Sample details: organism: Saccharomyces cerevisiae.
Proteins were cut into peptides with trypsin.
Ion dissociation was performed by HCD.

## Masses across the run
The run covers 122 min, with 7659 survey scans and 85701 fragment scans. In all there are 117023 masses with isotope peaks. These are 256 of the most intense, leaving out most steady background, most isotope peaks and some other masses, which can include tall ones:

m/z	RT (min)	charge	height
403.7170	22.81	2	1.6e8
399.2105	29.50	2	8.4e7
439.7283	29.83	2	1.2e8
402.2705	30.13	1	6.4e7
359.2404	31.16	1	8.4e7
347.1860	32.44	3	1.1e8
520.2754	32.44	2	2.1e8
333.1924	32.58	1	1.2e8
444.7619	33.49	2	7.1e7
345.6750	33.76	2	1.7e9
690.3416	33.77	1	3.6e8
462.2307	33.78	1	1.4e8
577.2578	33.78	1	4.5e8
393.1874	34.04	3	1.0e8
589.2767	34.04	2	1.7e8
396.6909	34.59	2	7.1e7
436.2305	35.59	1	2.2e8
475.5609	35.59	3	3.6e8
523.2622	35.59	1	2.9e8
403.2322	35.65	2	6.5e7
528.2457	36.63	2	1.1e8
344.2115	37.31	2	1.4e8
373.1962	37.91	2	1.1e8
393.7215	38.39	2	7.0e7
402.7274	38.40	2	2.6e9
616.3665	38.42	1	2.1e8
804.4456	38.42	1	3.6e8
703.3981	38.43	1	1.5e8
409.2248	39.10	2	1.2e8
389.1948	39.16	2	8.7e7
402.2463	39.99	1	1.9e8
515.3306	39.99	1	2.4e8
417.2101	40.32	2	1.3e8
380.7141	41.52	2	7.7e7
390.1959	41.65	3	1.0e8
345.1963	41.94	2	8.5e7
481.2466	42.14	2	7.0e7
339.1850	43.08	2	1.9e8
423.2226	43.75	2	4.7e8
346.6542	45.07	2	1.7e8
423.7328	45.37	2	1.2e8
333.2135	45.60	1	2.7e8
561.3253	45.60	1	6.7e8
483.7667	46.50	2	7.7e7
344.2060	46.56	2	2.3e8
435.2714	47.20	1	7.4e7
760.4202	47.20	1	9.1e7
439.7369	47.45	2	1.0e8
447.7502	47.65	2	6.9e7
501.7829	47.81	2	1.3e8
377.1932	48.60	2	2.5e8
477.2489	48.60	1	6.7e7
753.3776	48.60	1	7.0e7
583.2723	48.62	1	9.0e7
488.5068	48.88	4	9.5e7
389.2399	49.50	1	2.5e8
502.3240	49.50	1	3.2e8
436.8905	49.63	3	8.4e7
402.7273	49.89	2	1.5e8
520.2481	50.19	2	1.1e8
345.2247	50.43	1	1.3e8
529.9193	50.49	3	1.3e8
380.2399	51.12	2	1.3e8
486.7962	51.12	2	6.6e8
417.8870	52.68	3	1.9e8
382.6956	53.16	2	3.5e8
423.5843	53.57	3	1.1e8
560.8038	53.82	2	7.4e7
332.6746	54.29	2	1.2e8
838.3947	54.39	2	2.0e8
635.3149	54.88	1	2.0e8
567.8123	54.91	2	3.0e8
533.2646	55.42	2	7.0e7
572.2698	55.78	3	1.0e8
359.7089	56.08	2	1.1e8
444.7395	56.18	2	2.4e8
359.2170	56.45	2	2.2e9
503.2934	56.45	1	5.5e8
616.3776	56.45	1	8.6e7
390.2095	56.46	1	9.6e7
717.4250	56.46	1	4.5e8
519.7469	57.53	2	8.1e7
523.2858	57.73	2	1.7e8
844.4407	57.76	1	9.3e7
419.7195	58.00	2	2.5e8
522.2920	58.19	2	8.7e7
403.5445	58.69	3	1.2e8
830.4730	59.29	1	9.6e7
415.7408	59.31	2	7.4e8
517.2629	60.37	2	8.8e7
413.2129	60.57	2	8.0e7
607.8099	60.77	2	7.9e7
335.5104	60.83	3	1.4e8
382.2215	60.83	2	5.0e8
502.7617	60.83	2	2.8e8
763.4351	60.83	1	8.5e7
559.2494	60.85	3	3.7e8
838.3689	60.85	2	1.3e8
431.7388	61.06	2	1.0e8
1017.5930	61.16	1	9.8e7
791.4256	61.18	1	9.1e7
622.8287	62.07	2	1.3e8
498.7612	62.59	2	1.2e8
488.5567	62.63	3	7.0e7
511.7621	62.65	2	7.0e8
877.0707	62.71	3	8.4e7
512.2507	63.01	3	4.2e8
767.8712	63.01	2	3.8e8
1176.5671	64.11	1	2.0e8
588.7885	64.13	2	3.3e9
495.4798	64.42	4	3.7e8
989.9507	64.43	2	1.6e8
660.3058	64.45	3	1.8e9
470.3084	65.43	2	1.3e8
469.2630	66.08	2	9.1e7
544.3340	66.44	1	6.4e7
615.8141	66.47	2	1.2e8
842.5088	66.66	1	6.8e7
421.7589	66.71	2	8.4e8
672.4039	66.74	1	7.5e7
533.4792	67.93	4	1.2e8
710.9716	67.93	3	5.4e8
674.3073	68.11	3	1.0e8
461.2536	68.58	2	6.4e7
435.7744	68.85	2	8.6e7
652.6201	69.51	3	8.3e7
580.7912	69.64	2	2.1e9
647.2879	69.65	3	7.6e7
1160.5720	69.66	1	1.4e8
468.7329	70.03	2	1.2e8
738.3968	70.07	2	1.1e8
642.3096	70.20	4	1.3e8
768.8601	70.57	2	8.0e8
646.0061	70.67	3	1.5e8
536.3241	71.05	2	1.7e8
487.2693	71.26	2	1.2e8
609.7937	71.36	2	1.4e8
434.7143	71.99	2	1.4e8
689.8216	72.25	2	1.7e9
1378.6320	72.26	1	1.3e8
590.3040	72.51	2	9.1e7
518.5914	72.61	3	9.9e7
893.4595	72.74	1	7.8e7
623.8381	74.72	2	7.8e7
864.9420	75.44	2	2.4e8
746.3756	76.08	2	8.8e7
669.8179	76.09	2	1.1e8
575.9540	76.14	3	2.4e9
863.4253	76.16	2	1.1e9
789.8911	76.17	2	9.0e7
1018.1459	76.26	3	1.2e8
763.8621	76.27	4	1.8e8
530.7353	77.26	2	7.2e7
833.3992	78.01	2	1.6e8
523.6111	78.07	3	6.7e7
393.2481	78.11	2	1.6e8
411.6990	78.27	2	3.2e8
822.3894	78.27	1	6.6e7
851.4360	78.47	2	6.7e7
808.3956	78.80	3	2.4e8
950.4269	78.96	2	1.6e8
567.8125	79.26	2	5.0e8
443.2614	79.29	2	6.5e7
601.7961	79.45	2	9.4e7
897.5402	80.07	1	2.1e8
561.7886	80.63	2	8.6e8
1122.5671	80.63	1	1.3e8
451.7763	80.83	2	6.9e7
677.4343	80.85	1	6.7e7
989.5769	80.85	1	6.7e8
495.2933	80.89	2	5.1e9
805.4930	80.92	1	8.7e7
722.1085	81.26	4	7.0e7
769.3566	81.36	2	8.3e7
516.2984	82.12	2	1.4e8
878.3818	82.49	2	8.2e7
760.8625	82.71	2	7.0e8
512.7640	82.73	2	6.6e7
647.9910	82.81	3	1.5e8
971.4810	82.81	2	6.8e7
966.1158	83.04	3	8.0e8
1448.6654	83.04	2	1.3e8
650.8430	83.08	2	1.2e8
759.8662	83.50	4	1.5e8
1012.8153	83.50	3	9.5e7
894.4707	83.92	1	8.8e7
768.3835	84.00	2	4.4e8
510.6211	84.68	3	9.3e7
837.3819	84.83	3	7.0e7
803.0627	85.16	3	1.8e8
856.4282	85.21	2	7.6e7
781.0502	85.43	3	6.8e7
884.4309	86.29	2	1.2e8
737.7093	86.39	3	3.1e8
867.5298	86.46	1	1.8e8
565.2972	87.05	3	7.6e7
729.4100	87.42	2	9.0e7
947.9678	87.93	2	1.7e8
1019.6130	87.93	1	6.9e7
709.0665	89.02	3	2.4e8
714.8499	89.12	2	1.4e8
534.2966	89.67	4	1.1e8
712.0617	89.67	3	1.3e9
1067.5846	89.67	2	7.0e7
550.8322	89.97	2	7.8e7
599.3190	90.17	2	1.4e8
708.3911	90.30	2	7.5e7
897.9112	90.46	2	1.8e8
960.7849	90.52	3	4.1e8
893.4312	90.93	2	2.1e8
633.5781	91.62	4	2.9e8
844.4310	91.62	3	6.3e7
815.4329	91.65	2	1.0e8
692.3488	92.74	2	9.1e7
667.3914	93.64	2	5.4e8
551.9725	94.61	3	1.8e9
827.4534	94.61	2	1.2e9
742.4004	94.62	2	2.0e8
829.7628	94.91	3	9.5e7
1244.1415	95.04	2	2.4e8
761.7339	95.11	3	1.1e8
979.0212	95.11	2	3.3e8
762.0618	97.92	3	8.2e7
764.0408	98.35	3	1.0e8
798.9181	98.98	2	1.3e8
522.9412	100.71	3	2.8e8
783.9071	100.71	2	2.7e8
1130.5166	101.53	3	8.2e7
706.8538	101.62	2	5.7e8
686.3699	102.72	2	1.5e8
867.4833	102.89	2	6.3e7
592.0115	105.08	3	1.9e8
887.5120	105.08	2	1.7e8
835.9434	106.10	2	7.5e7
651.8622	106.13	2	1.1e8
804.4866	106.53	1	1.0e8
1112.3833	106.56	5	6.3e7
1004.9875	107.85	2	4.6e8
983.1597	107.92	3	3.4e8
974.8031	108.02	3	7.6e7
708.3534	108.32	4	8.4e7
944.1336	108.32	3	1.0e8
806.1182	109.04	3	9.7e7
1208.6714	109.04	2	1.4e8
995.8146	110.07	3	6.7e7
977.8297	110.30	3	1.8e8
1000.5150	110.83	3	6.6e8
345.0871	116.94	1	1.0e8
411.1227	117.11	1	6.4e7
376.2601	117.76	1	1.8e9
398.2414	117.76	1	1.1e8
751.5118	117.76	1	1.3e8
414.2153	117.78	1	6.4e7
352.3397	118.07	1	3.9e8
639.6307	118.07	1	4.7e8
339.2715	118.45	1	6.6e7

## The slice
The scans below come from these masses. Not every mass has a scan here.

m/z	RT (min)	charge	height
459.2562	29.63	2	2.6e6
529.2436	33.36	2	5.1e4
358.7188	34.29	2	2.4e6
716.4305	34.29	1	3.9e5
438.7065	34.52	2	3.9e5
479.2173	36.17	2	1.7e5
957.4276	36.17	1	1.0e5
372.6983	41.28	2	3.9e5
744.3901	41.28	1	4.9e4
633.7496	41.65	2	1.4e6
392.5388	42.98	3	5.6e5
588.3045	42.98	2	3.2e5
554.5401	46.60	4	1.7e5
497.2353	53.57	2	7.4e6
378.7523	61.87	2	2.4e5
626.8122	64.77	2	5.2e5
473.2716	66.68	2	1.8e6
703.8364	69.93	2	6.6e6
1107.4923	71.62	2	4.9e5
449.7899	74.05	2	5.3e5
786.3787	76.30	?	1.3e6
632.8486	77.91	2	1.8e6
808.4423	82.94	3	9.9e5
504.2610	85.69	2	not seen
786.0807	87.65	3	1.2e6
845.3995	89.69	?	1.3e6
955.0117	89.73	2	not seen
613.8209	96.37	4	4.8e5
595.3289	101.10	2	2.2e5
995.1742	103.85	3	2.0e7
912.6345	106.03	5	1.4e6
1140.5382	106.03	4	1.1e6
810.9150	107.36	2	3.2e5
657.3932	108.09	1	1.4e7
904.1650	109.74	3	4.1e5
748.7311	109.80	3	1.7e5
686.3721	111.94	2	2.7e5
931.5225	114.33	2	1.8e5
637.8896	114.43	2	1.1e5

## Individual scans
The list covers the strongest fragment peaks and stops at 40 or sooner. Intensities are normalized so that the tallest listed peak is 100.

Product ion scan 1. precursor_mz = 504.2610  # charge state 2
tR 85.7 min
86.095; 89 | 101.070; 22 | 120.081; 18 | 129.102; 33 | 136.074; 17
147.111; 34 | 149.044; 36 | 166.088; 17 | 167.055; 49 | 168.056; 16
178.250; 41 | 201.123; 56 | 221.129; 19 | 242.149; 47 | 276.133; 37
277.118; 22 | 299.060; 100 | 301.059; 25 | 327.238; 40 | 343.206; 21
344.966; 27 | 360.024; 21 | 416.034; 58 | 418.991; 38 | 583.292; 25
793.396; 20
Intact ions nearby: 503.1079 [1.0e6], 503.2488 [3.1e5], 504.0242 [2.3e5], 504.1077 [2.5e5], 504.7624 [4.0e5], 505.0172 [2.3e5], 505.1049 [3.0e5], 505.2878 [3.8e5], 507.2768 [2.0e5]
Interpreted peaks: none made
Assignment: unassigned

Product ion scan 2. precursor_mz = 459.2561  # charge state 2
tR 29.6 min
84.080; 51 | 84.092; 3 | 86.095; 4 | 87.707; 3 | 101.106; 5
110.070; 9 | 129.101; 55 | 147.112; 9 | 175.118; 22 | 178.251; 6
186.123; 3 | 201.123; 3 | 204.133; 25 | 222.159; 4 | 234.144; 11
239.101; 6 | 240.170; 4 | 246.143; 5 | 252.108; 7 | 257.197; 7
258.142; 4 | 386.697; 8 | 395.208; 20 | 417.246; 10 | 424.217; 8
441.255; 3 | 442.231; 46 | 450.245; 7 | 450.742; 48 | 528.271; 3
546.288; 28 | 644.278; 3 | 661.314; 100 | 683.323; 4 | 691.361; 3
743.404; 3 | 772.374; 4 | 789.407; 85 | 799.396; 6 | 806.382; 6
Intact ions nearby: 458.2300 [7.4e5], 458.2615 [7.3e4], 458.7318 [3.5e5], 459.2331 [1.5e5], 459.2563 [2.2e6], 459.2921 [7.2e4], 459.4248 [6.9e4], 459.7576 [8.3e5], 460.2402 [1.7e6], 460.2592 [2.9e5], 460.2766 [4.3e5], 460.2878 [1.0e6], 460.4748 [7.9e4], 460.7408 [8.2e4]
Interpreted peaks:
m/z 175.118: y1
m/z 417.246: y3
m/z 546.288: y4
m/z 661.314: y5
m/z 789.407: y6
m/z 395.208: y6(2+)
m/z 257.197: b2
m/z 528.271: y4-H2O
m/z 386.697: y6-NH3(2+)
m/z 240.170: b2-NH3
m/z 101.106: a1
m/z 450.742: precursor-NH3(2+)
m/z 84.080: immonium K-NH3
m/z 86.095: immonium L/I
Assignment: KKDELER [very high, 99%]

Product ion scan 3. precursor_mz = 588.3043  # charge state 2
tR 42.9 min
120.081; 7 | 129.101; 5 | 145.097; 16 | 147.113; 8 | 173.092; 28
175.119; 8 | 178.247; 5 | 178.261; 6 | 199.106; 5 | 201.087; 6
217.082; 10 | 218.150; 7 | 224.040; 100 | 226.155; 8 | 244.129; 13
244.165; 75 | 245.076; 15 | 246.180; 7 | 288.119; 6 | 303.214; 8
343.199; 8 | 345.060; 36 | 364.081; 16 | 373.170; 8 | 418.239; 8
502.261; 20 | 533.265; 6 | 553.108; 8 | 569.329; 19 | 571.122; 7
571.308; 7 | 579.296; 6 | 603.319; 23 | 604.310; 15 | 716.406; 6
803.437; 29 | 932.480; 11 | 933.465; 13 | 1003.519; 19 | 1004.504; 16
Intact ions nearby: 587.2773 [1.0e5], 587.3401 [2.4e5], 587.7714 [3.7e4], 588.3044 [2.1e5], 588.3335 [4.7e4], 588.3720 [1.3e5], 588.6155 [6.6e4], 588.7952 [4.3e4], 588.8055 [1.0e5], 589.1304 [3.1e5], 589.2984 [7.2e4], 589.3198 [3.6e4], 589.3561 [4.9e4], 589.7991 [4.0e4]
Interpreted peaks:
m/z 147.113: y1
m/z 303.214: y2
m/z 418.239: y3
m/z 603.319: y5
m/z 716.406: y6
m/z 803.437: y7
m/z 932.480: y8
m/z 1003.519: y9
m/z 502.261: y9(2+)
m/z 173.092: b2
m/z 244.129: b3
m/z 373.170: b4
m/z 129.101: y1-H2O
m/z 145.097: a2
m/z 579.296: precursor-H2O(2+)
m/z 288.119: AES internal
Assignment: TAAESIANDRK [very high, 99%]

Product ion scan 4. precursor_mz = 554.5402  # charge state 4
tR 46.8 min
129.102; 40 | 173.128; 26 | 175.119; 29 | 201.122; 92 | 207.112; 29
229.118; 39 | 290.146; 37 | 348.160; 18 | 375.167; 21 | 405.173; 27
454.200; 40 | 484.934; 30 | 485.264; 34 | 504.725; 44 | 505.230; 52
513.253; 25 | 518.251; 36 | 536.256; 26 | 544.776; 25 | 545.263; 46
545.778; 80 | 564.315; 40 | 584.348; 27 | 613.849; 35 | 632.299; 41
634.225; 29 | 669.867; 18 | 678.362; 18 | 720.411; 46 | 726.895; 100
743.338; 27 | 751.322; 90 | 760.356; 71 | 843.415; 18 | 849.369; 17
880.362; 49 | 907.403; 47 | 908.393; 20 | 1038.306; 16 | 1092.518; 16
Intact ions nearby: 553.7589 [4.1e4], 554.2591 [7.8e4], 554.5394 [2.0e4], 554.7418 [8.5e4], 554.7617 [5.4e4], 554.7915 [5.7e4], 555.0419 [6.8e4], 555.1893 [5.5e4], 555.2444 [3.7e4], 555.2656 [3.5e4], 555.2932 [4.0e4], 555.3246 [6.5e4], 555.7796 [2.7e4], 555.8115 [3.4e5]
Interpreted peaks:
m/z 175.119: y1
m/z 584.348: y5
m/z 564.315: y10(2+)
m/z 613.849: y11(2+)
m/z 678.362: y12(2+)
m/z 726.895: y13(2+)
m/z 484.934: y13(3+)
m/z 544.776: b10(2+)
m/z 669.867: y12-NH3(2+)
m/z 536.256: b10-NH3(2+)
m/z 743.338: b14-H2O(2+)
m/z 348.160: TVM[+15.9949] internal
Assignment: AKDTVM[+15.9949]TPEVGEQTKPKPSR [high, 90%]

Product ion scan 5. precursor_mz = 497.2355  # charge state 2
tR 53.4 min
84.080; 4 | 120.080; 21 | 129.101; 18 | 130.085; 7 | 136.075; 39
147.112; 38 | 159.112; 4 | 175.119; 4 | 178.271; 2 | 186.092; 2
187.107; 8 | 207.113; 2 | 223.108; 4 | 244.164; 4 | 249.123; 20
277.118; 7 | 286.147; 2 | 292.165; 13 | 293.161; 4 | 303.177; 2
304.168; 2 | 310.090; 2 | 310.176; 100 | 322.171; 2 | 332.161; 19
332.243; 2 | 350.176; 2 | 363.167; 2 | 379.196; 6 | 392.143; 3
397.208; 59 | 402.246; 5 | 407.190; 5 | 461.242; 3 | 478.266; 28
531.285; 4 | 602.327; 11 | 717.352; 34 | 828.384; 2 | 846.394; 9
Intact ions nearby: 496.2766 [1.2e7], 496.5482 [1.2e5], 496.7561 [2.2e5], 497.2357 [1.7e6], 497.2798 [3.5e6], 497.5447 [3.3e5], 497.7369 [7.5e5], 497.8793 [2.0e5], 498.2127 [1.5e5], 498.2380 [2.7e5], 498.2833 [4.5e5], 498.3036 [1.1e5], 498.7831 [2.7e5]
Interpreted peaks:
m/z 175.119: y1
m/z 303.177: y2
m/z 402.246: y3
m/z 531.285: y4
m/z 602.327: y5
m/z 717.352: y6
m/z 846.394: y7
m/z 277.118: b2
m/z 392.143: b3
m/z 286.147: y2-NH3
m/z 350.176: y6-H2O(2+)
m/z 828.384: y7-H2O
m/z 249.123: a2
m/z 120.080: immonium F
Assignment: FEDAEVQR [very high, 99%]

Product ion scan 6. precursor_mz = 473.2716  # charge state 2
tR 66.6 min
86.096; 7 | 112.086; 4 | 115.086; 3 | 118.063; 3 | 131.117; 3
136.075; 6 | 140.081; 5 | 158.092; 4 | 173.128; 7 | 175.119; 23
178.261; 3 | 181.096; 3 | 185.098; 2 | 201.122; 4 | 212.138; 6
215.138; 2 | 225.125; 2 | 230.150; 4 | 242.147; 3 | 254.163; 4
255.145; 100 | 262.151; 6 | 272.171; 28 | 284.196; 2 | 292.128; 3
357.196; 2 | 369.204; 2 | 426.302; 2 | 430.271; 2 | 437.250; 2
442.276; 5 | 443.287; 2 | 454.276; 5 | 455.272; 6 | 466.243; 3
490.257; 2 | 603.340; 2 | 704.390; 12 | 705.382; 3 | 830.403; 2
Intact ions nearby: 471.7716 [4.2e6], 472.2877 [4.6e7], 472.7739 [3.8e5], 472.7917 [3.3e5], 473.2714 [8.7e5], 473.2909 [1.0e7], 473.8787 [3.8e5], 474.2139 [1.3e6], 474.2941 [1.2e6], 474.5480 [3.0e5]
Interpreted peaks:
m/z 175.119: y1
m/z 262.151: y2
m/z 490.257: y4
m/z 603.340: y5
m/z 704.390: y6
m/z 242.147: b2
m/z 158.092: y1-NH3
m/z 225.125: b2-NH3
m/z 86.096: immonium L/I
m/z 112.086: immonium R-NH3
Assignment: LQTIIDSR [high, 85%]; or none of these [very low, 15%]

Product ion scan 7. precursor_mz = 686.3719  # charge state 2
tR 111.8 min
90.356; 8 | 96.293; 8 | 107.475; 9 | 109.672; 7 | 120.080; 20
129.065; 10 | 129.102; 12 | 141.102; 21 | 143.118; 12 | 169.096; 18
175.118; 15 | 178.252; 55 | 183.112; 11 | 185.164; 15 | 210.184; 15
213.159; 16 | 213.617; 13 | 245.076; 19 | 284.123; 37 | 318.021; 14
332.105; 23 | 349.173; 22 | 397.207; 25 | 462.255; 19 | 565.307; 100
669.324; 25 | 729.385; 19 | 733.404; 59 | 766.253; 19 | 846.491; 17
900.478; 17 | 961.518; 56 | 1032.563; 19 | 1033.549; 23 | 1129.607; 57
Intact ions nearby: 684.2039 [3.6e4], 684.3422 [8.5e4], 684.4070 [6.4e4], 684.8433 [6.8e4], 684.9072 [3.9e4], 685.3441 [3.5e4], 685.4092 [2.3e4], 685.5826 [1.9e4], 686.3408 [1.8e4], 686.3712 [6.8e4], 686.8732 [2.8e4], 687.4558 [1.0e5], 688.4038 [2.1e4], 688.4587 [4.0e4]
Interpreted peaks:
m/z 349.173: y3
m/z 462.255: y4
m/z 733.404: y7
m/z 846.491: y8
m/z 961.518: y9
m/z 1032.563: y10
m/z 1129.607: y11
m/z 565.307: y11(2+)
m/z 129.102: y1-H2O
m/z 141.102: PA-CO internal
m/z 169.096: PA internal
m/z 284.123: PAD internal
m/z 397.207: IPAD internal
Assignment: [+42.0106]-SIPADIASLISDK [very high, 99%]

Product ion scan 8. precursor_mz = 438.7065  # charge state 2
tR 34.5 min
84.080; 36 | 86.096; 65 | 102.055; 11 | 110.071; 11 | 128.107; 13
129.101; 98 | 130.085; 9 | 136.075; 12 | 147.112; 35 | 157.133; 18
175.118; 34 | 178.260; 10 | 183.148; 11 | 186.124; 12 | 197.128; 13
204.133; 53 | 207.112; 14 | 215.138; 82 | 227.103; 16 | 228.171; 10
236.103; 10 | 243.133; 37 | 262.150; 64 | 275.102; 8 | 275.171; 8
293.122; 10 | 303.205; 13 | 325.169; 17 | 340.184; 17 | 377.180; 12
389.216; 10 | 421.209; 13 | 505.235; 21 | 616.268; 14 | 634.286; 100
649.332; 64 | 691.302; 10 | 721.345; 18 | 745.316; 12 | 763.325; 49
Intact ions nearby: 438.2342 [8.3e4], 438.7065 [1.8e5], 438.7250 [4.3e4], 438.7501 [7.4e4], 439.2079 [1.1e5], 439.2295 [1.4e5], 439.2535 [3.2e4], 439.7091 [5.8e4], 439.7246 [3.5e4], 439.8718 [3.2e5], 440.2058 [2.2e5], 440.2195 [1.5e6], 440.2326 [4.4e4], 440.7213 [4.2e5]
Interpreted peaks:
m/z 175.118: y1
m/z 262.150: y2
m/z 377.180: y3
m/z 505.235: y4
m/z 634.286: y5
m/z 763.325: y6
m/z 243.133: b2
m/z 616.268: y5-H2O
m/z 745.316: y6-H2O
m/z 215.138: a2
m/z 86.096: immonium L/I
m/z 102.055: immonium E
Assignment: LEEQDSR [very high, 99%]

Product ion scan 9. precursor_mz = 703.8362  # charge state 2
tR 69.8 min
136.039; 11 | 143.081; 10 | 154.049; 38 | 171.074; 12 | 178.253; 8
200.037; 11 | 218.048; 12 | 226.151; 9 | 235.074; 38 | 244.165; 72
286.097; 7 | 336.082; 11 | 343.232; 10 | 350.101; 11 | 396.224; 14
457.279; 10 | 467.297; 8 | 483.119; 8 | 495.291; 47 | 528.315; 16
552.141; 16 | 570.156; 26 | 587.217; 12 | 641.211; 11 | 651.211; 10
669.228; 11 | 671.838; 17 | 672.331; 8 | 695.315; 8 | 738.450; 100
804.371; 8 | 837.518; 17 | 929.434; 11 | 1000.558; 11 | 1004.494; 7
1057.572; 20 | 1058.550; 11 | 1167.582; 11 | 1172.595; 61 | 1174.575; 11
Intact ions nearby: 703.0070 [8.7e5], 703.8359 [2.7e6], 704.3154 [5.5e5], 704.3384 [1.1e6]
Interpreted peaks:
m/z 1058.550: y9
m/z 1172.595: y10
m/z 235.074: b2
m/z 671.838: precursor-CH4SO(2+)
m/z 695.315: precursor-NH3(2+)
Assignment: SM[+15.9949]NVPIDMNEIK [low, 60%]; or none of these [low, 40%]

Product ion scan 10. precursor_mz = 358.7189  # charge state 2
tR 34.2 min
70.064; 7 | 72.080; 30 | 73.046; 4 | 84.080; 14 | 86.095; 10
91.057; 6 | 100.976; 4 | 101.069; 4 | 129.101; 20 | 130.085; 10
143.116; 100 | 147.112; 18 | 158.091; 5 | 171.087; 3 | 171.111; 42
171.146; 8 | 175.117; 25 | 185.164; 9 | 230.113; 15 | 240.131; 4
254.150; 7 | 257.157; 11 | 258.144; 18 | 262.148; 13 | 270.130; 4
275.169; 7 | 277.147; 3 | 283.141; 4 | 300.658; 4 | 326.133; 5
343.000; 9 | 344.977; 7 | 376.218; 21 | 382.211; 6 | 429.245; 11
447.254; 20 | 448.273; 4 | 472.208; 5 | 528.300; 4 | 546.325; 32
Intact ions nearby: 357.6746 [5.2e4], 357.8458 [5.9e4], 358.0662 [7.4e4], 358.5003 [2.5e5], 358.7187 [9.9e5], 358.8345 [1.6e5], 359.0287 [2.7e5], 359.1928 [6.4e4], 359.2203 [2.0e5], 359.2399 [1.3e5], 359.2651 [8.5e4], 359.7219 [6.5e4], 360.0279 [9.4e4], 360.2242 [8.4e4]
Interpreted peaks:
m/z 147.112: y1
m/z 275.169: y2
m/z 376.218: y3
m/z 447.254: y4
m/z 546.325: y5
m/z 171.111: b2
m/z 129.101: y1-H2O
m/z 130.085: y1-NH3
m/z 258.144: y2-NH3
m/z 429.245: y4-H2O
m/z 143.116: a2
m/z 230.113: TQ internal
m/z 72.080: immonium V
m/z 84.080: immonium K-NH3
m/z 101.069: immonium Q
Assignment: AVVATQK [high, 95%]

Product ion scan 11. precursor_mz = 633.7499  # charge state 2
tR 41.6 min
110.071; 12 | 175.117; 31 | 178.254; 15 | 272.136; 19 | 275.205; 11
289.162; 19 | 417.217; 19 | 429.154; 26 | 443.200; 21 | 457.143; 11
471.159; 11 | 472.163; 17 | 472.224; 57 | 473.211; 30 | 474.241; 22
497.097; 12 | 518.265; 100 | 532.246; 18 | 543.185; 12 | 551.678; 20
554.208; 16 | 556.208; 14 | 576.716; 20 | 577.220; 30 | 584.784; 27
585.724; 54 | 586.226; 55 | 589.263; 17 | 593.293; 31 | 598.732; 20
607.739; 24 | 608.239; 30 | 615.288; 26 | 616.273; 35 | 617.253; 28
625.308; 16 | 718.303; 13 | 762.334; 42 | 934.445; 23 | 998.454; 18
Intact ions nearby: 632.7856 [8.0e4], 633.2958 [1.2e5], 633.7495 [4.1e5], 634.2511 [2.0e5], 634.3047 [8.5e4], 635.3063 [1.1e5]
Interpreted peaks: none made
Assignment: not identified

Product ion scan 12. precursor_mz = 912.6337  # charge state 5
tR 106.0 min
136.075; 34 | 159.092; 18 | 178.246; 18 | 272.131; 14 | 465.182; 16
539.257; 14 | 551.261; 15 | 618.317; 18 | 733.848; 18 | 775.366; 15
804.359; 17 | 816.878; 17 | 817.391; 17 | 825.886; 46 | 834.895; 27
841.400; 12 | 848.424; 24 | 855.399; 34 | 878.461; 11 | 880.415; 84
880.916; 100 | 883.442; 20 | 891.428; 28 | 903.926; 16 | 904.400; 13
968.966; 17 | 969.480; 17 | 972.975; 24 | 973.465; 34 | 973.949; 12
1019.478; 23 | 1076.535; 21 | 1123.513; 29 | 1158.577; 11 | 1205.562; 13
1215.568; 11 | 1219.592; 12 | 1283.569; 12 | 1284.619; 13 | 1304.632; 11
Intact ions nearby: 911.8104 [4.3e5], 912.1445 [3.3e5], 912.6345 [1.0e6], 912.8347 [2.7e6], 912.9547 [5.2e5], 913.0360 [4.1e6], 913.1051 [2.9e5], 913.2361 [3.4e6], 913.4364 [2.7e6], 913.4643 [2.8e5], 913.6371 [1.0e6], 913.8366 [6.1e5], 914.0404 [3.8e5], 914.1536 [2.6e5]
Interpreted peaks:
m/z 1283.569: y10
m/z 855.399: y14(2+)
m/z 968.966: y16(2+)
m/z 1019.478: y17(2+)
m/z 272.131: b2
m/z 1076.535: b9
m/z 733.848: b12(2+)
m/z 834.895: b14(2+)
m/z 891.428: b15(2+)
m/z 972.975: b16(2+)
m/z 1123.513: b18(2+)
m/z 841.400: b20(3+)
m/z 1219.592: y10-CH4SO
m/z 903.926: y15-NH3(2+)
m/z 817.391: b7-NH3
m/z 1205.562: b10-H2O
m/z 775.366: b13-H2O(2+)
m/z 825.886: b14-H2O(2+)
m/z 136.075: immonium Y
m/z 159.092: immonium W
Assignment: RDPQSHLNQFQDTTIYWDYLTLNPESIHQITYM[+15.9949]FGDR [high, 90%]

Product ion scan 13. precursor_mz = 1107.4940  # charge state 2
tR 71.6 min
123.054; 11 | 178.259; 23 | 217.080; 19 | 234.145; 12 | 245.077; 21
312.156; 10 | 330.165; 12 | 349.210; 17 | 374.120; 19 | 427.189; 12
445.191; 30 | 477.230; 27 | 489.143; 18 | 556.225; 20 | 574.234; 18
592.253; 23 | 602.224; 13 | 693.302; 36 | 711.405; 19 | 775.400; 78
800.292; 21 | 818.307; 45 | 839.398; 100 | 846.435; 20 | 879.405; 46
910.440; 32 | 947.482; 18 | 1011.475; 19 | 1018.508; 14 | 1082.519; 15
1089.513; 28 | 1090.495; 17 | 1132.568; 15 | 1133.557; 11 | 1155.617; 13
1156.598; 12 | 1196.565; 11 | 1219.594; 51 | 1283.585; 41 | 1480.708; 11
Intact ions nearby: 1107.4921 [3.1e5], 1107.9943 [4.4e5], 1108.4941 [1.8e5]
Interpreted peaks:
m/z 349.210: y3
m/z 839.398: y7
m/z 910.440: y8
m/z 1011.475: y9
m/z 1082.519: y10
m/z 1196.565: y11
m/z 1283.585: y12
m/z 217.080: b2
m/z 330.165: b3
m/z 445.191: b4
m/z 574.234: b5
m/z 818.307: b7
m/z 775.400: y7-CH4SO
m/z 846.435: y8-CH4SO
m/z 947.482: y9-CH4SO
m/z 1132.568: y11-CH4SO
m/z 1219.594: y12-CH4SO
m/z 312.156: b3-H2O
m/z 427.189: b4-H2O
m/z 556.225: b5-H2O
m/z 800.292: b7-H2O
m/z 245.077: DE internal
m/z 374.120: DEE internal
m/z 489.143: DEED internal
Assignment: TDLDEEDISNATAPM[+15.9949]M[+15.9949]VTTK [very high, 99%]

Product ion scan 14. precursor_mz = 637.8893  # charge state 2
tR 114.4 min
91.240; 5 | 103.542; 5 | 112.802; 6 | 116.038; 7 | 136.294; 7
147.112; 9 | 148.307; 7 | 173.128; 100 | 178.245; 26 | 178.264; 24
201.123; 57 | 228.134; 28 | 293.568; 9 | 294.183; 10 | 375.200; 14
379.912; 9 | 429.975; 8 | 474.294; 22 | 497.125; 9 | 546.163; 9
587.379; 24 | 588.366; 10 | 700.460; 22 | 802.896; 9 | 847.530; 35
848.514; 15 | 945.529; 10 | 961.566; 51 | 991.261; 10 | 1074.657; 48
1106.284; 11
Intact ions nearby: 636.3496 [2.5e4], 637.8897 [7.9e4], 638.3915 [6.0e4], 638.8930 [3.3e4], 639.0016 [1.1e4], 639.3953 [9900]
Interpreted peaks:
m/z 147.112: y1
m/z 474.294: y4
m/z 587.379: y5
m/z 700.460: y6
m/z 847.530: y7
m/z 961.566: y8
m/z 1074.657: y9
m/z 201.123: b2
m/z 173.128: a2
m/z 228.134: LN internal
Assignment: SILNFLIDVLK [very high, 99%]

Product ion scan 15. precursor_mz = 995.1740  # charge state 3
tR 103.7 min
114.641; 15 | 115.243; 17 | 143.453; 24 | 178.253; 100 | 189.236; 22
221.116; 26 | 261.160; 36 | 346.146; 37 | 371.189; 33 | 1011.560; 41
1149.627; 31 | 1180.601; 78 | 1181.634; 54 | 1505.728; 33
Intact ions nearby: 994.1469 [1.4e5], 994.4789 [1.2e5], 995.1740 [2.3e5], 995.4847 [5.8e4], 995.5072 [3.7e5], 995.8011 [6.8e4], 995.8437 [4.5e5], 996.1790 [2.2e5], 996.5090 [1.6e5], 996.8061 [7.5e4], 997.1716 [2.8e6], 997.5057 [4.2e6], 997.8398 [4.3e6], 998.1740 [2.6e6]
Interpreted peaks:
m/z 261.160: b2
m/z 1180.601: b10
Assignment: IFAYQNSWGLSTRVIGVMVM[+15.9949]IHSDNK picked at isotope +1 [very low, 20%]; or IFAYQNSWGLSTRVIGVM[+15.9949]VMIHSDNK picked at isotope +1 [very low, 15%]; or none of these [moderate, 65%]
These differ only in where the modification sits.

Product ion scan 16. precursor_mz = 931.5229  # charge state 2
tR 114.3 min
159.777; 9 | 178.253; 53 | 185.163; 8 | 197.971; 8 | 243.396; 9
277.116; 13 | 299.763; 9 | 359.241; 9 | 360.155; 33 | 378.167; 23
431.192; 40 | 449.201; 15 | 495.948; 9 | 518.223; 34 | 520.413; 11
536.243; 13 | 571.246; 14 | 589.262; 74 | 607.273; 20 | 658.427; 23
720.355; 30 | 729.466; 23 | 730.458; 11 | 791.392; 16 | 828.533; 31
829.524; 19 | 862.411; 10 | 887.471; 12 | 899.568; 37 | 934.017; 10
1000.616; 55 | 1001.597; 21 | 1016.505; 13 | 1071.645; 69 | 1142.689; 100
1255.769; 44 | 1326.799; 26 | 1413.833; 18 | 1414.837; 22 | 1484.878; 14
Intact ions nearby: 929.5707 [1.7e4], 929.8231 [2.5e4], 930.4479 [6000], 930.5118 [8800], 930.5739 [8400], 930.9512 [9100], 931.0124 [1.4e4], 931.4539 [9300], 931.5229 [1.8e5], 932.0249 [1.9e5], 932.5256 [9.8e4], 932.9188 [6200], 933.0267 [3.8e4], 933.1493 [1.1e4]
Interpreted peaks:
m/z 1142.689: y9
m/z 1255.769: y10
m/z 1326.799: y11
m/z 1413.833: y12
m/z 449.201: b4
m/z 536.243: b5
m/z 607.273: b6
m/z 720.355: b7
m/z 431.192: b4-H2O
m/z 518.223: b5-H2O
m/z 589.262: b6-H2O
m/z 378.167: DVY internal
m/z 1414.837: y12 iso1
Assignment: ADVYSALLLLWEILSR [low, 55%]; or ADVYSLALLLWEILSR [very low, 20%]; or none of these [very low, 25%]
These differ by one swap of neighbours.

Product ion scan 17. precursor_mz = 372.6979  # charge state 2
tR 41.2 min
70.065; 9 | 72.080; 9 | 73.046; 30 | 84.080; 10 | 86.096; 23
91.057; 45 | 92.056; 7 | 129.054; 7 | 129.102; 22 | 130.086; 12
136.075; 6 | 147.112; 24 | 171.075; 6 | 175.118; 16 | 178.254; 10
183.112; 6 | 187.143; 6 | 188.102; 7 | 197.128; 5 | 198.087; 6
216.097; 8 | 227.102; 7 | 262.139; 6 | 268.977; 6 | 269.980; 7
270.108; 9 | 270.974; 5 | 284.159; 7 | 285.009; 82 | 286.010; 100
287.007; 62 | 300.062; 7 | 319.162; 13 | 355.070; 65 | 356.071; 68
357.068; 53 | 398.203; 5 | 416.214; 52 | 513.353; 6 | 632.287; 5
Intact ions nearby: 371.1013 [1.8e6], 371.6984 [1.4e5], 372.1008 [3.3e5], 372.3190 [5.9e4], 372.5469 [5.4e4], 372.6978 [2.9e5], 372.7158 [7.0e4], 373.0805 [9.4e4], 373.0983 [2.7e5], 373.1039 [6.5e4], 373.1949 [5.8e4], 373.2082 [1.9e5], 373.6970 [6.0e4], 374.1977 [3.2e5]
Interpreted peaks:
m/z 147.112: y1
m/z 262.139: y2
m/z 319.162: y3
m/z 416.214: y4
m/z 216.097: b2
m/z 129.102: y1-H2O
m/z 130.086: y1-NH3
m/z 398.203: y4-H2O
m/z 198.087: b2-H2O
m/z 188.102: a2
m/z 70.065: immonium P
m/z 84.080: immonium K-NH3
m/z 86.096: immonium L/I
Assignment: NTIPGDK [very high, 98%]

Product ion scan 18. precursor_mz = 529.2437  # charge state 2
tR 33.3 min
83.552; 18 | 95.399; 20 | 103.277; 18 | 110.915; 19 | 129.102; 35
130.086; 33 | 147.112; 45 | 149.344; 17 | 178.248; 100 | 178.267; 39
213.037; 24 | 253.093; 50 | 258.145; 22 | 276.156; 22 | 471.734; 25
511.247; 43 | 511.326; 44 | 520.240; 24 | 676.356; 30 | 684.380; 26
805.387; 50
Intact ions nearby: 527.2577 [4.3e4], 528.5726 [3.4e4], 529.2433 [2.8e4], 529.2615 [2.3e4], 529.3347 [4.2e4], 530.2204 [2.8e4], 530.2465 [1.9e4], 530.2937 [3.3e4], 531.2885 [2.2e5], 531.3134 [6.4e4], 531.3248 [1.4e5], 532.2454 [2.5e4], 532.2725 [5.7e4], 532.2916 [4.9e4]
Interpreted peaks:
m/z 147.112: y1
m/z 276.156: y2
m/z 676.356: y6
m/z 805.387: y7
m/z 471.734: y8(2+)
m/z 253.093: b2
m/z 129.102: y1-H2O
m/z 130.086: y1-NH3
m/z 258.145: y2-H2O
m/z 520.240: precursor-H2O(2+)
Assignment: DHEVATEEK [very high, 99%]

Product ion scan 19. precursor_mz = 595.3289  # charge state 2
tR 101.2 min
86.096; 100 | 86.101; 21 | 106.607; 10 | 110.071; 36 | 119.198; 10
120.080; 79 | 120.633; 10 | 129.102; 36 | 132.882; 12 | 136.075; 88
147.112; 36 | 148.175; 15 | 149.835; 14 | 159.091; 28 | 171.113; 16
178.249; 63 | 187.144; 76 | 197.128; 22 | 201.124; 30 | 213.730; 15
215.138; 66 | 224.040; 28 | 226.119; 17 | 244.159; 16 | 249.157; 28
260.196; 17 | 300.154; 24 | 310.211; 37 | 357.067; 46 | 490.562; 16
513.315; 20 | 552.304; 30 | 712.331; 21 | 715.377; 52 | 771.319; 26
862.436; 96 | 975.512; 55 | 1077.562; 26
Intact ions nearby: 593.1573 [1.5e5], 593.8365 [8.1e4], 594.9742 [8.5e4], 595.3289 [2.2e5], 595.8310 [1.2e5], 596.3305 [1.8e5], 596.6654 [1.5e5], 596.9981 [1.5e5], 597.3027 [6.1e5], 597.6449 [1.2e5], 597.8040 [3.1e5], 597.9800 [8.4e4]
Interpreted peaks:
m/z 147.112: y1
m/z 260.196: y2
m/z 552.304: y4
m/z 715.377: y5
m/z 862.436: y6
m/z 975.512: y7
m/z 215.138: b2
m/z 129.102: y1-H2O
m/z 197.128: b2-H2O
m/z 310.211: b3-H2O
m/z 187.144: a2
m/z 86.096: immonium L/I
m/z 120.080: immonium F
m/z 136.075: immonium Y
Assignment: LTIFYYEIK [very high, 99%]

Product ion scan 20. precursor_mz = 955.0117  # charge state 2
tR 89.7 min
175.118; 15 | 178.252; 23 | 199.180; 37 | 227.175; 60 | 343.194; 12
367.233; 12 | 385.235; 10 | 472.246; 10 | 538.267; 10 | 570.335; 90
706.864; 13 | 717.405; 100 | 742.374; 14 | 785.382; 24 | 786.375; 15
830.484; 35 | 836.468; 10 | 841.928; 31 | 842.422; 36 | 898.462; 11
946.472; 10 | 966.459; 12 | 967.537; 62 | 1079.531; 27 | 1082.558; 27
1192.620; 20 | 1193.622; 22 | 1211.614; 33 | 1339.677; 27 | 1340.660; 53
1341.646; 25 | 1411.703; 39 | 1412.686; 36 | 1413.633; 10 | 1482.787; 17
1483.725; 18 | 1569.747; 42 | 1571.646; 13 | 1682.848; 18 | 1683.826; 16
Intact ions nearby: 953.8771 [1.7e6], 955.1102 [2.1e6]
Interpreted peaks:
m/z 175.118: y1
m/z 570.335: y5
m/z 717.405: y6
m/z 830.484: y7
m/z 967.537: y8
m/z 1082.558: y9
m/z 1211.614: y10
m/z 1340.660: y11
m/z 1411.703: y12
m/z 1569.747: y14
m/z 785.382: y14(2+)
m/z 1682.848: y15
m/z 841.928: y15(2+)
m/z 898.462: y16(2+)
m/z 227.175: b2
m/z 1079.531: b10
m/z 1192.620: b11
m/z 1339.677: b12
m/z 1193.622: y10-H2O
m/z 199.180: a2
Assignment: ILISAAEEDHIFPANLR [very high, 99%]

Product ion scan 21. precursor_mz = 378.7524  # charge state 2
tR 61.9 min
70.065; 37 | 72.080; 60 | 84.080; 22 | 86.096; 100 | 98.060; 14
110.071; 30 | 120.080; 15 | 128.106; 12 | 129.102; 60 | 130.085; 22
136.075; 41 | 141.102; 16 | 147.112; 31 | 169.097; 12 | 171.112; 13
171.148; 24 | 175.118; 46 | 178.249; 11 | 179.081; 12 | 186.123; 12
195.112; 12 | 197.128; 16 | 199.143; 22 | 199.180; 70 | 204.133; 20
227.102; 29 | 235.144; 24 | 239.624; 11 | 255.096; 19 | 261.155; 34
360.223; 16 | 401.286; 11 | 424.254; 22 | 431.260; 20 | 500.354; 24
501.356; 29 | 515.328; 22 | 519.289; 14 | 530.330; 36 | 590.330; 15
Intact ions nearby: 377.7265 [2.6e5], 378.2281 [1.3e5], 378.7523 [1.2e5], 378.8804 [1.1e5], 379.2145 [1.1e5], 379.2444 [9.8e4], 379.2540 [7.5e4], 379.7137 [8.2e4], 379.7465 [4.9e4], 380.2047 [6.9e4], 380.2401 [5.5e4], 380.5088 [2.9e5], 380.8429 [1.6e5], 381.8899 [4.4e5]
Interpreted peaks:
m/z 147.112: y1
m/z 204.133: y2
m/z 530.330: y5
m/z 129.102: y1-H2O
m/z 130.085: y1-NH3
m/z 186.123: y2-H2O
m/z 199.180: a2
m/z 72.080: immonium V
m/z 84.080: immonium K-NH3
m/z 86.096: immonium L/I
Assignment: ILLNVGK [very low, 35%]; or LIVNVAK [very low, 10%]; or none of these [low, 55%]
Another sequence also explains some of the peaks.

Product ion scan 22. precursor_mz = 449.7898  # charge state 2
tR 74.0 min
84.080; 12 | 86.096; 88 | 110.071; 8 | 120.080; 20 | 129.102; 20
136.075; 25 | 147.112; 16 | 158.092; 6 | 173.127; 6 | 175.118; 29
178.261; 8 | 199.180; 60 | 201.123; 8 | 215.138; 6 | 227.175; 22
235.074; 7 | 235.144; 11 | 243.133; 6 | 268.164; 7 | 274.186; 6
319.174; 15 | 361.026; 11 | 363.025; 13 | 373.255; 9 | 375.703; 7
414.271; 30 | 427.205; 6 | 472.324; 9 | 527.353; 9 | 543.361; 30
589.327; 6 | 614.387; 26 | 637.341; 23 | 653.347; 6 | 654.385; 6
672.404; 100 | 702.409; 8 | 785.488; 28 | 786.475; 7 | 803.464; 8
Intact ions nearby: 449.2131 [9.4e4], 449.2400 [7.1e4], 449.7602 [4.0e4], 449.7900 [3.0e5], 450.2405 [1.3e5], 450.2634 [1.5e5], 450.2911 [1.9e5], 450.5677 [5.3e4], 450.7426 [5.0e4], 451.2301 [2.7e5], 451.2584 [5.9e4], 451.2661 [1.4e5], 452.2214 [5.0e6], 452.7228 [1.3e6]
Interpreted peaks:
m/z 175.118: y1
m/z 274.186: y2
m/z 373.255: y3
m/z 472.324: y4
m/z 543.361: y5
m/z 672.404: y6
m/z 785.488: y7
m/z 227.175: b2
m/z 158.092: y1-NH3
m/z 199.180: a2
m/z 215.138: LE-CO internal
m/z 243.133: LE internal
m/z 86.096: immonium L/I
Assignment: ILEAVVVR [very high, 99%]

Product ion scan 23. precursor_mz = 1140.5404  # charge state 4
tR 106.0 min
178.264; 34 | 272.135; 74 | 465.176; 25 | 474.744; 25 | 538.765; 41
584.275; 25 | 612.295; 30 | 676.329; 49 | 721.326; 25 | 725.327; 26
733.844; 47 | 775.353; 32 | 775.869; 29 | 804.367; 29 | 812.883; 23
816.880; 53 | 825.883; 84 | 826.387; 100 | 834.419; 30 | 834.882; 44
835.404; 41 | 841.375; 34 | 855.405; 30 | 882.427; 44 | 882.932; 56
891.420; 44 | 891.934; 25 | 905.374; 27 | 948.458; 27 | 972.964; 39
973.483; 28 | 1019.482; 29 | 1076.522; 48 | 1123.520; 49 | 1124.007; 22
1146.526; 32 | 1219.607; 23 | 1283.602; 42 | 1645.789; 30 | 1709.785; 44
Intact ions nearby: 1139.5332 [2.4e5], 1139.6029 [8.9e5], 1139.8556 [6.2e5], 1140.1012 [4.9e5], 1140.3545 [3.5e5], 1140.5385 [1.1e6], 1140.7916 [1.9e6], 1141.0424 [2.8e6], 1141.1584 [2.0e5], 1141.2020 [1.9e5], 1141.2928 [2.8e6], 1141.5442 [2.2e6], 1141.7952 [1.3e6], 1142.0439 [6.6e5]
The same neutral mass as scan 12, at another charge and at about the same time. The peaks in common include scan 12's b9, b12(2+), b14(2+), b15(2+), b16(2+), b18(2+), y14(2+) and y17(2+).
Interpreted peaks:
m/z 905.374: y7
m/z 1146.526: y9
m/z 1283.602: y10
m/z 1709.785: y14
m/z 855.405: y14(2+)
m/z 1019.482: y17(2+)
m/z 272.135: b2
m/z 584.275: b5
m/z 721.326: b6
m/z 834.419: b7
m/z 948.458: b8
m/z 474.744: b8(2+)
m/z 1076.522: b9
m/z 538.765: b9(2+)
m/z 612.295: b10(2+)
m/z 676.329: b11(2+)
m/z 733.844: b12(2+)
m/z 834.882: b14(2+)
m/z 891.420: b15(2+)
m/z 972.964: b16(2+)
m/z 1123.520: b18(2+)
m/z 1645.789: y14-CH4SO
m/z 725.327: b12-NH3(2+)
m/z 775.353: b13-H2O(2+)
m/z 825.883: b14-H2O(2+)
m/z 826.387: b14-NH3(2+)
m/z 882.427: b15-H2O(2+)
m/z 882.932: b15-NH3(2+)
m/z 465.176: YWD internal
Assignment: RDPQSHLNQFQDTTIYWDYLTLNPESIHQITYM[+15.9949]FGDR [very high, 99%]

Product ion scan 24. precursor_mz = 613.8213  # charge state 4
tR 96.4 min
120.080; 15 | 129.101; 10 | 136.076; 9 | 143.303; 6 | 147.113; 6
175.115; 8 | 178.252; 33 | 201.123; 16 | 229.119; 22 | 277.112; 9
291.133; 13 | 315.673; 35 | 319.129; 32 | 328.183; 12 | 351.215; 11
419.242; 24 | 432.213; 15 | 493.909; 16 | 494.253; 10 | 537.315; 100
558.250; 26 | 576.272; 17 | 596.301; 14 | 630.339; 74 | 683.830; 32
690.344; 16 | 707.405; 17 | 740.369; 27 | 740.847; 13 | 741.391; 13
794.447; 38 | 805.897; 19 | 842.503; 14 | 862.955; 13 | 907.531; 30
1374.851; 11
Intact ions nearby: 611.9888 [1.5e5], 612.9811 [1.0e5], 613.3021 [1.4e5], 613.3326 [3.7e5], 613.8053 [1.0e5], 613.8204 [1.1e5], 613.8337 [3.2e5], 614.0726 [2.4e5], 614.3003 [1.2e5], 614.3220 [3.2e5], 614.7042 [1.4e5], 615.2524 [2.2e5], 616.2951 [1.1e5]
Interpreted peaks:
m/z 630.339: y5
m/z 315.673: y5(2+)
m/z 842.503: y7
m/z 683.830: b11(2+)
m/z 740.369: b12(2+)
m/z 493.909: b12(3+)
m/z 805.897: b13(2+)
m/z 136.076: immonium Y
Assignment: KGDTIWIHDYHLMLVPQMVR [low, 60%]; or none of these [low, 40%]

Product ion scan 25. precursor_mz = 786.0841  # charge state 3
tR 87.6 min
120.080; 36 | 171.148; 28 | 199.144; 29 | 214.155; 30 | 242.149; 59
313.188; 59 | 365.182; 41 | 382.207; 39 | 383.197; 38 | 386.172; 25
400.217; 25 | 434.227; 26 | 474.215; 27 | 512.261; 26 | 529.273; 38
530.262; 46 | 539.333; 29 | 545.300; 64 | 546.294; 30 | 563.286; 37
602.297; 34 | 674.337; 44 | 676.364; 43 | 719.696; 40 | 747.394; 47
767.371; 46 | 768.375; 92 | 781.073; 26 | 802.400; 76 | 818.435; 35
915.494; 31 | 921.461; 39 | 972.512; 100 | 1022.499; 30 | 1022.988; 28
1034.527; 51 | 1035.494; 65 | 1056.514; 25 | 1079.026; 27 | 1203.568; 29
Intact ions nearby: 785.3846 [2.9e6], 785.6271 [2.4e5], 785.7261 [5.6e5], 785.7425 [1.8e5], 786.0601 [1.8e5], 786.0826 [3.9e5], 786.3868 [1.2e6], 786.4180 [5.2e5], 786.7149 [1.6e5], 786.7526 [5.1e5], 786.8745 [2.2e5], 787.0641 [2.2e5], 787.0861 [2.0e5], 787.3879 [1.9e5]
Interpreted peaks:
m/z 545.300: y5
m/z 674.337: y6
m/z 802.400: y7
m/z 972.512: y9
m/z 915.494: b8
Assignment: TIKDENLTLENLGIQEPSSVR [high, 90%]

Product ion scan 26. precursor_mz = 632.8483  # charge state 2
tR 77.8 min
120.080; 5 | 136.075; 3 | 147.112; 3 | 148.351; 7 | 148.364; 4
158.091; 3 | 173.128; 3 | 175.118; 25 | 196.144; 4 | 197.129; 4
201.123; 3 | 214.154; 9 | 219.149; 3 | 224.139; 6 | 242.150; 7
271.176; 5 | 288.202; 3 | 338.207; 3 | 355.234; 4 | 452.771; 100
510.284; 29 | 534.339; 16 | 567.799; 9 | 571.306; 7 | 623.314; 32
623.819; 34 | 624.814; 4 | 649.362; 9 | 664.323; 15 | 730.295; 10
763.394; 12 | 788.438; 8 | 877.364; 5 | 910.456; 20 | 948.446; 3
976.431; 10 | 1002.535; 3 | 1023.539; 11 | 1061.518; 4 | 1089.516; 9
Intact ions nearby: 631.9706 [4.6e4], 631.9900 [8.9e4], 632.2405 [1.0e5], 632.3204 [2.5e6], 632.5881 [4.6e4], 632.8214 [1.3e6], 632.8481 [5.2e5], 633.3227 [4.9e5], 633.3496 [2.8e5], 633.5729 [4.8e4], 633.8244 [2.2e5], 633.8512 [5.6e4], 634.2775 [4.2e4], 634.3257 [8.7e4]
Interpreted peaks:
m/z 147.112: y1
m/z 664.323: y6
m/z 763.394: y7
m/z 910.456: y8
m/z 1023.539: y9
m/z 242.150: b2
m/z 355.234: b3
m/z 224.139: b2-H2O
m/z 338.207: b3-NH3
m/z 214.154: a2
m/z 120.080: immonium F
Assignment: QLIFVTNNSTK [very high, 99%]

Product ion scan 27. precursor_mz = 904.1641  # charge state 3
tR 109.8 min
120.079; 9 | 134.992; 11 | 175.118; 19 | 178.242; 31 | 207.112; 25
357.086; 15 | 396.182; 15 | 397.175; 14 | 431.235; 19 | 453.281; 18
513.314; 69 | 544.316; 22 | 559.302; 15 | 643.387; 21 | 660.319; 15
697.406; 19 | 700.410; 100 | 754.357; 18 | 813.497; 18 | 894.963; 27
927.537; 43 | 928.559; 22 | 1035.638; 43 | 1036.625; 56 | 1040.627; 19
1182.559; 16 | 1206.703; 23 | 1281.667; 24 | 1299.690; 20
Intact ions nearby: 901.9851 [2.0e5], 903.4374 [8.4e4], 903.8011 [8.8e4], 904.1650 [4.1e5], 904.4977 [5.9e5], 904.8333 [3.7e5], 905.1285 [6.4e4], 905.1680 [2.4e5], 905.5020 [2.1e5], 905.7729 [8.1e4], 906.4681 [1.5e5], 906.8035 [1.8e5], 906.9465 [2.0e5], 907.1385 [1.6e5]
Interpreted peaks:
m/z 175.118: y1
m/z 431.235: y4
m/z 544.316: y5
m/z 643.387: y6
m/z 700.410: y7
m/z 813.497: y8
m/z 927.537: y9
m/z 1040.627: y10
m/z 1299.690: b12
m/z 207.112: a2
m/z 453.281: PNLK internal
m/z 120.079: immonium F
Assignment: SFPNLKPLLDSSLEELNIGVLNAAR [high, 90%]

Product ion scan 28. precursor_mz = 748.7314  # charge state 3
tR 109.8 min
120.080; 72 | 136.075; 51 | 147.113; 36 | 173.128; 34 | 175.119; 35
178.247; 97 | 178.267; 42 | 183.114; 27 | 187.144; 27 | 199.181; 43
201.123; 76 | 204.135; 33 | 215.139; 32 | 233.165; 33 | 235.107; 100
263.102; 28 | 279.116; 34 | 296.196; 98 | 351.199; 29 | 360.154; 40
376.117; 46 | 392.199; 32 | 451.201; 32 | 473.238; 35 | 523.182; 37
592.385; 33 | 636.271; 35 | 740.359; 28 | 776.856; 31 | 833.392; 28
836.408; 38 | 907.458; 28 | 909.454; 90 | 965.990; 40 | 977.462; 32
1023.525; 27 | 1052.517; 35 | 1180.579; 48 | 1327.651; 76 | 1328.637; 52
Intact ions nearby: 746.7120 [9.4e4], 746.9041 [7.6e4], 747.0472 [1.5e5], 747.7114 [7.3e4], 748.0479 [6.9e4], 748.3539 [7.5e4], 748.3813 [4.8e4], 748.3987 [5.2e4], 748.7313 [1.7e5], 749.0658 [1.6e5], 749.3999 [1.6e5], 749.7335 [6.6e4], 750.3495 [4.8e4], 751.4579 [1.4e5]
Interpreted peaks:
m/z 147.113: y1
m/z 204.135: y2
m/z 351.199: y3
m/z 592.385: y5
m/z 1052.517: y9
m/z 1180.579: y10
m/z 1327.651: y11
m/z 909.454: y15(2+)
m/z 965.990: y16(2+)
m/z 201.123: b2
m/z 183.114: b2-H2O
m/z 296.196: b3-H2O
m/z 173.128: a2
m/z 187.144: TI-CO internal
m/z 215.139: TI internal
m/z 120.080: immonium F
Assignment: VTIIFETIFQDETDKIFGK [very high, 99%]

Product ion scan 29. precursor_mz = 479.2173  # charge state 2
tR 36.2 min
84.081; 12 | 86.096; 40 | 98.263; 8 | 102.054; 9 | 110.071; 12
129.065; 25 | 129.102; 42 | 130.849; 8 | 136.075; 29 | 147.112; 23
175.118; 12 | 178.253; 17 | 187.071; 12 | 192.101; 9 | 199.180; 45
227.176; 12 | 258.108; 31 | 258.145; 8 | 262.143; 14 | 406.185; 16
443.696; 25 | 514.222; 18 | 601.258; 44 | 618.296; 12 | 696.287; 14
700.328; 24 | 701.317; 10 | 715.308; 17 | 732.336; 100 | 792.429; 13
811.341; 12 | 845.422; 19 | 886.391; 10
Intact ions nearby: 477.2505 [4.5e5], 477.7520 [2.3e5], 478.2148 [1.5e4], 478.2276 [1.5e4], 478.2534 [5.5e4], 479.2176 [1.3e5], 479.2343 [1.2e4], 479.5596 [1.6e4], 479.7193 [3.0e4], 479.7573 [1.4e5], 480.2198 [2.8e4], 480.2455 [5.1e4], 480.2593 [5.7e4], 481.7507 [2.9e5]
Interpreted peaks:
m/z 147.112: y1
m/z 262.143: y2
m/z 514.222: y4
m/z 601.258: y5
m/z 700.328: y6
m/z 886.391: y8
m/z 443.696: y8(2+)
m/z 129.065: b2
m/z 258.108: b3
m/z 696.287: b7
m/z 129.102: y1-H2O
m/z 406.185: y7-H2O(2+)
m/z 84.081: immonium K-NH3
m/z 102.054: immonium E
m/z 110.071: immonium H
Assignment: AGEVSHDDK [very high, 99%]

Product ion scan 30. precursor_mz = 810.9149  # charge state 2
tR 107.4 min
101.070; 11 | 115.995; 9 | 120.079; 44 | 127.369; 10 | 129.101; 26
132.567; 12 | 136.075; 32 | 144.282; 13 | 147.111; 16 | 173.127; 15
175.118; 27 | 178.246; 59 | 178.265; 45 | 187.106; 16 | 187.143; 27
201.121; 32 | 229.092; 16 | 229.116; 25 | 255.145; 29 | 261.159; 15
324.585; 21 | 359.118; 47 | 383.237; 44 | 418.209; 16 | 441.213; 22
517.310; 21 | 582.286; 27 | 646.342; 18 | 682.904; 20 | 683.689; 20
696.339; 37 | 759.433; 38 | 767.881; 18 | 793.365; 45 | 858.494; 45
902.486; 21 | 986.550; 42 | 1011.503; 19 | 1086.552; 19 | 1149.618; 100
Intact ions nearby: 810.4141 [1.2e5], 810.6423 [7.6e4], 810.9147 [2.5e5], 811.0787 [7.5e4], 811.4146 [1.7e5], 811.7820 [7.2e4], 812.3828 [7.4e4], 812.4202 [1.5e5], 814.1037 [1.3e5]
Interpreted peaks:
m/z 175.118: y1
m/z 517.310: y4
m/z 646.342: y5
m/z 759.433: y6
m/z 858.494: y7
m/z 986.550: y8
m/z 1149.618: y9
m/z 359.118: b4
m/z 101.070: immonium Q
m/z 136.075: immonium Y
Assignment: DGADIYQVLEQTIR [very high, 99%]

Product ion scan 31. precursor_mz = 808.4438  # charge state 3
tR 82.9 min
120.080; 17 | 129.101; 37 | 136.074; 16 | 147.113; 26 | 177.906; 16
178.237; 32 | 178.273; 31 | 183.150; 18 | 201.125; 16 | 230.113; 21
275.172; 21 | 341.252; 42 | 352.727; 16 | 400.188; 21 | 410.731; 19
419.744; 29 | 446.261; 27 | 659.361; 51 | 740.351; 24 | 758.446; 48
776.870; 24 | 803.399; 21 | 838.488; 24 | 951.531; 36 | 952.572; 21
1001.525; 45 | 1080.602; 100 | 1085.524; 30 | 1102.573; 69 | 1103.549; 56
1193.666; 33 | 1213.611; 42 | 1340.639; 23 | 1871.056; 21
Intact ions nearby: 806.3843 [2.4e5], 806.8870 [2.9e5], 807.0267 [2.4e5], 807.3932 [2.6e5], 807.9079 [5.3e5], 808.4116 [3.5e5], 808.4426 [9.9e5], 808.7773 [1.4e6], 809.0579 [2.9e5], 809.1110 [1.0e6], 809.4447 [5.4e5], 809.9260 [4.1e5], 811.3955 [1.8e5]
Interpreted peaks:
m/z 147.113: y1
m/z 446.261: y4
m/z 659.361: y6
m/z 758.446: y7
m/z 1001.525: y9
m/z 1102.573: y10
m/z 341.252: b3
m/z 838.488: b8
m/z 419.744: b8(2+)
m/z 1080.602: b10
m/z 1193.666: b11
m/z 129.101: y1-H2O
m/z 1213.611: y11-NH3
m/z 410.731: b8-H2O(2+)
m/z 230.113: QT internal
Assignment: KIVPNANTLELQTNEVNVDAIK [high, 90%]

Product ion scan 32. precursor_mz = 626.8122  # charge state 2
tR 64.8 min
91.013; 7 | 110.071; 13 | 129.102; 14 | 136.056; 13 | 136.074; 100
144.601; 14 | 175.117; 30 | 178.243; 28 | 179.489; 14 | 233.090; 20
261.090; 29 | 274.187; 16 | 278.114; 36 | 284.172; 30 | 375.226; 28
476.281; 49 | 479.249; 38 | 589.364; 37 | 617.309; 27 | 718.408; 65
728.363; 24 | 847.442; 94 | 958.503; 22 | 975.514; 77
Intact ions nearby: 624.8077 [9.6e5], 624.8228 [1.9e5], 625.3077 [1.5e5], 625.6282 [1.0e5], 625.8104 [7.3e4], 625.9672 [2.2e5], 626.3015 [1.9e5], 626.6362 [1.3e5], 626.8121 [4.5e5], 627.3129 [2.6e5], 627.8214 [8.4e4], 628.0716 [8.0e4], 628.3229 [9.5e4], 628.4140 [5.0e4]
Interpreted peaks:
m/z 175.117: y1
m/z 274.187: y2
m/z 476.281: y4
m/z 589.364: y5
m/z 718.408: y6
m/z 847.442: y7
m/z 975.514: y8
m/z 278.114: b2
m/z 479.249: y8-H2O(2+)
m/z 261.090: b2-NH3
m/z 136.074: immonium Y
Assignment: YNQEELTTVR [very high, 99%]

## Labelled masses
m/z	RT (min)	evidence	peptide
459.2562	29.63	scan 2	KKDELER
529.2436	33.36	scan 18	DHEVATEEK
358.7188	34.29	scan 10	AVVATQK
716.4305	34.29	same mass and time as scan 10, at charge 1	AVVATQK
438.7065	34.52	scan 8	LEEQDSR
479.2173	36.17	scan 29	AGEVSHDDK
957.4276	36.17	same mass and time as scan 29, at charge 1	AGEVSHDDK
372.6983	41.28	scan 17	NTIPGDK
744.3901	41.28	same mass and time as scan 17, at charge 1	NTIPGDK
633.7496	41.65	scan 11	unassigned
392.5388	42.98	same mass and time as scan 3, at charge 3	TAAESIANDRK
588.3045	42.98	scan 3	TAAESIANDRK
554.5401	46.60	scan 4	AKDTVM[+15.9949]TPEVGEQTKPKPSR
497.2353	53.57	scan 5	FEDAEVQR
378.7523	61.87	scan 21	ILLNVGK (only a guess)
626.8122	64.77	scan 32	YNQEELTTVR
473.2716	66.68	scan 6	LQTIIDSR
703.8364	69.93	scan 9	SM[+15.9949]NVPIDMNEIK (uncertain)
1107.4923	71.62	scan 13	TDLDEEDISNATAPM[+15.9949]M[+15.9949]VTTK
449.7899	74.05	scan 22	ILEAVVVR
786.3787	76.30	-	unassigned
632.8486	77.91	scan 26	QLIFVTNNSTK
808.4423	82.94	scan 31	KIVPNANTLELQTNEVNVDAIK
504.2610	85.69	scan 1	unassigned
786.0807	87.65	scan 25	TIKDENLTLENLGIQEPSSVR
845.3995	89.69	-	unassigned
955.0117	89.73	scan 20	ILISAAEEDHIFPANLR
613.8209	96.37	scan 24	KGDTIWIHDYHLMLVPQMVR (uncertain)
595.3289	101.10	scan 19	LTIFYYEIK
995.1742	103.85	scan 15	IFAYQNSWGLSTRVIGVMVM[+15.9949]IHSDNK picked at isotope +1 (only a guess)
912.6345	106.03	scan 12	RDPQSHLNQFQDTTIYWDYLTLNPESIHQITYM[+15.9949]FGDR
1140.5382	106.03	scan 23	RDPQSHLNQFQDTTIYWDYLTLNPESIHQITYM[+15.9949]FGDR
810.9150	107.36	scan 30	DGADIYQVLEQTIR
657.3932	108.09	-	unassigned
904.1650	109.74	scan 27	SFPNLKPLLDSSLEELNIGVLNAAR
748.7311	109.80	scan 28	VTIIFETIFQDETDKIFGK
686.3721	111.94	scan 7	[+42.0106]-SIPADIASLISDK
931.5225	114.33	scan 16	ADVYSALLLLWEILSR (uncertain)
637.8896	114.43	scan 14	SILNFLIDVLK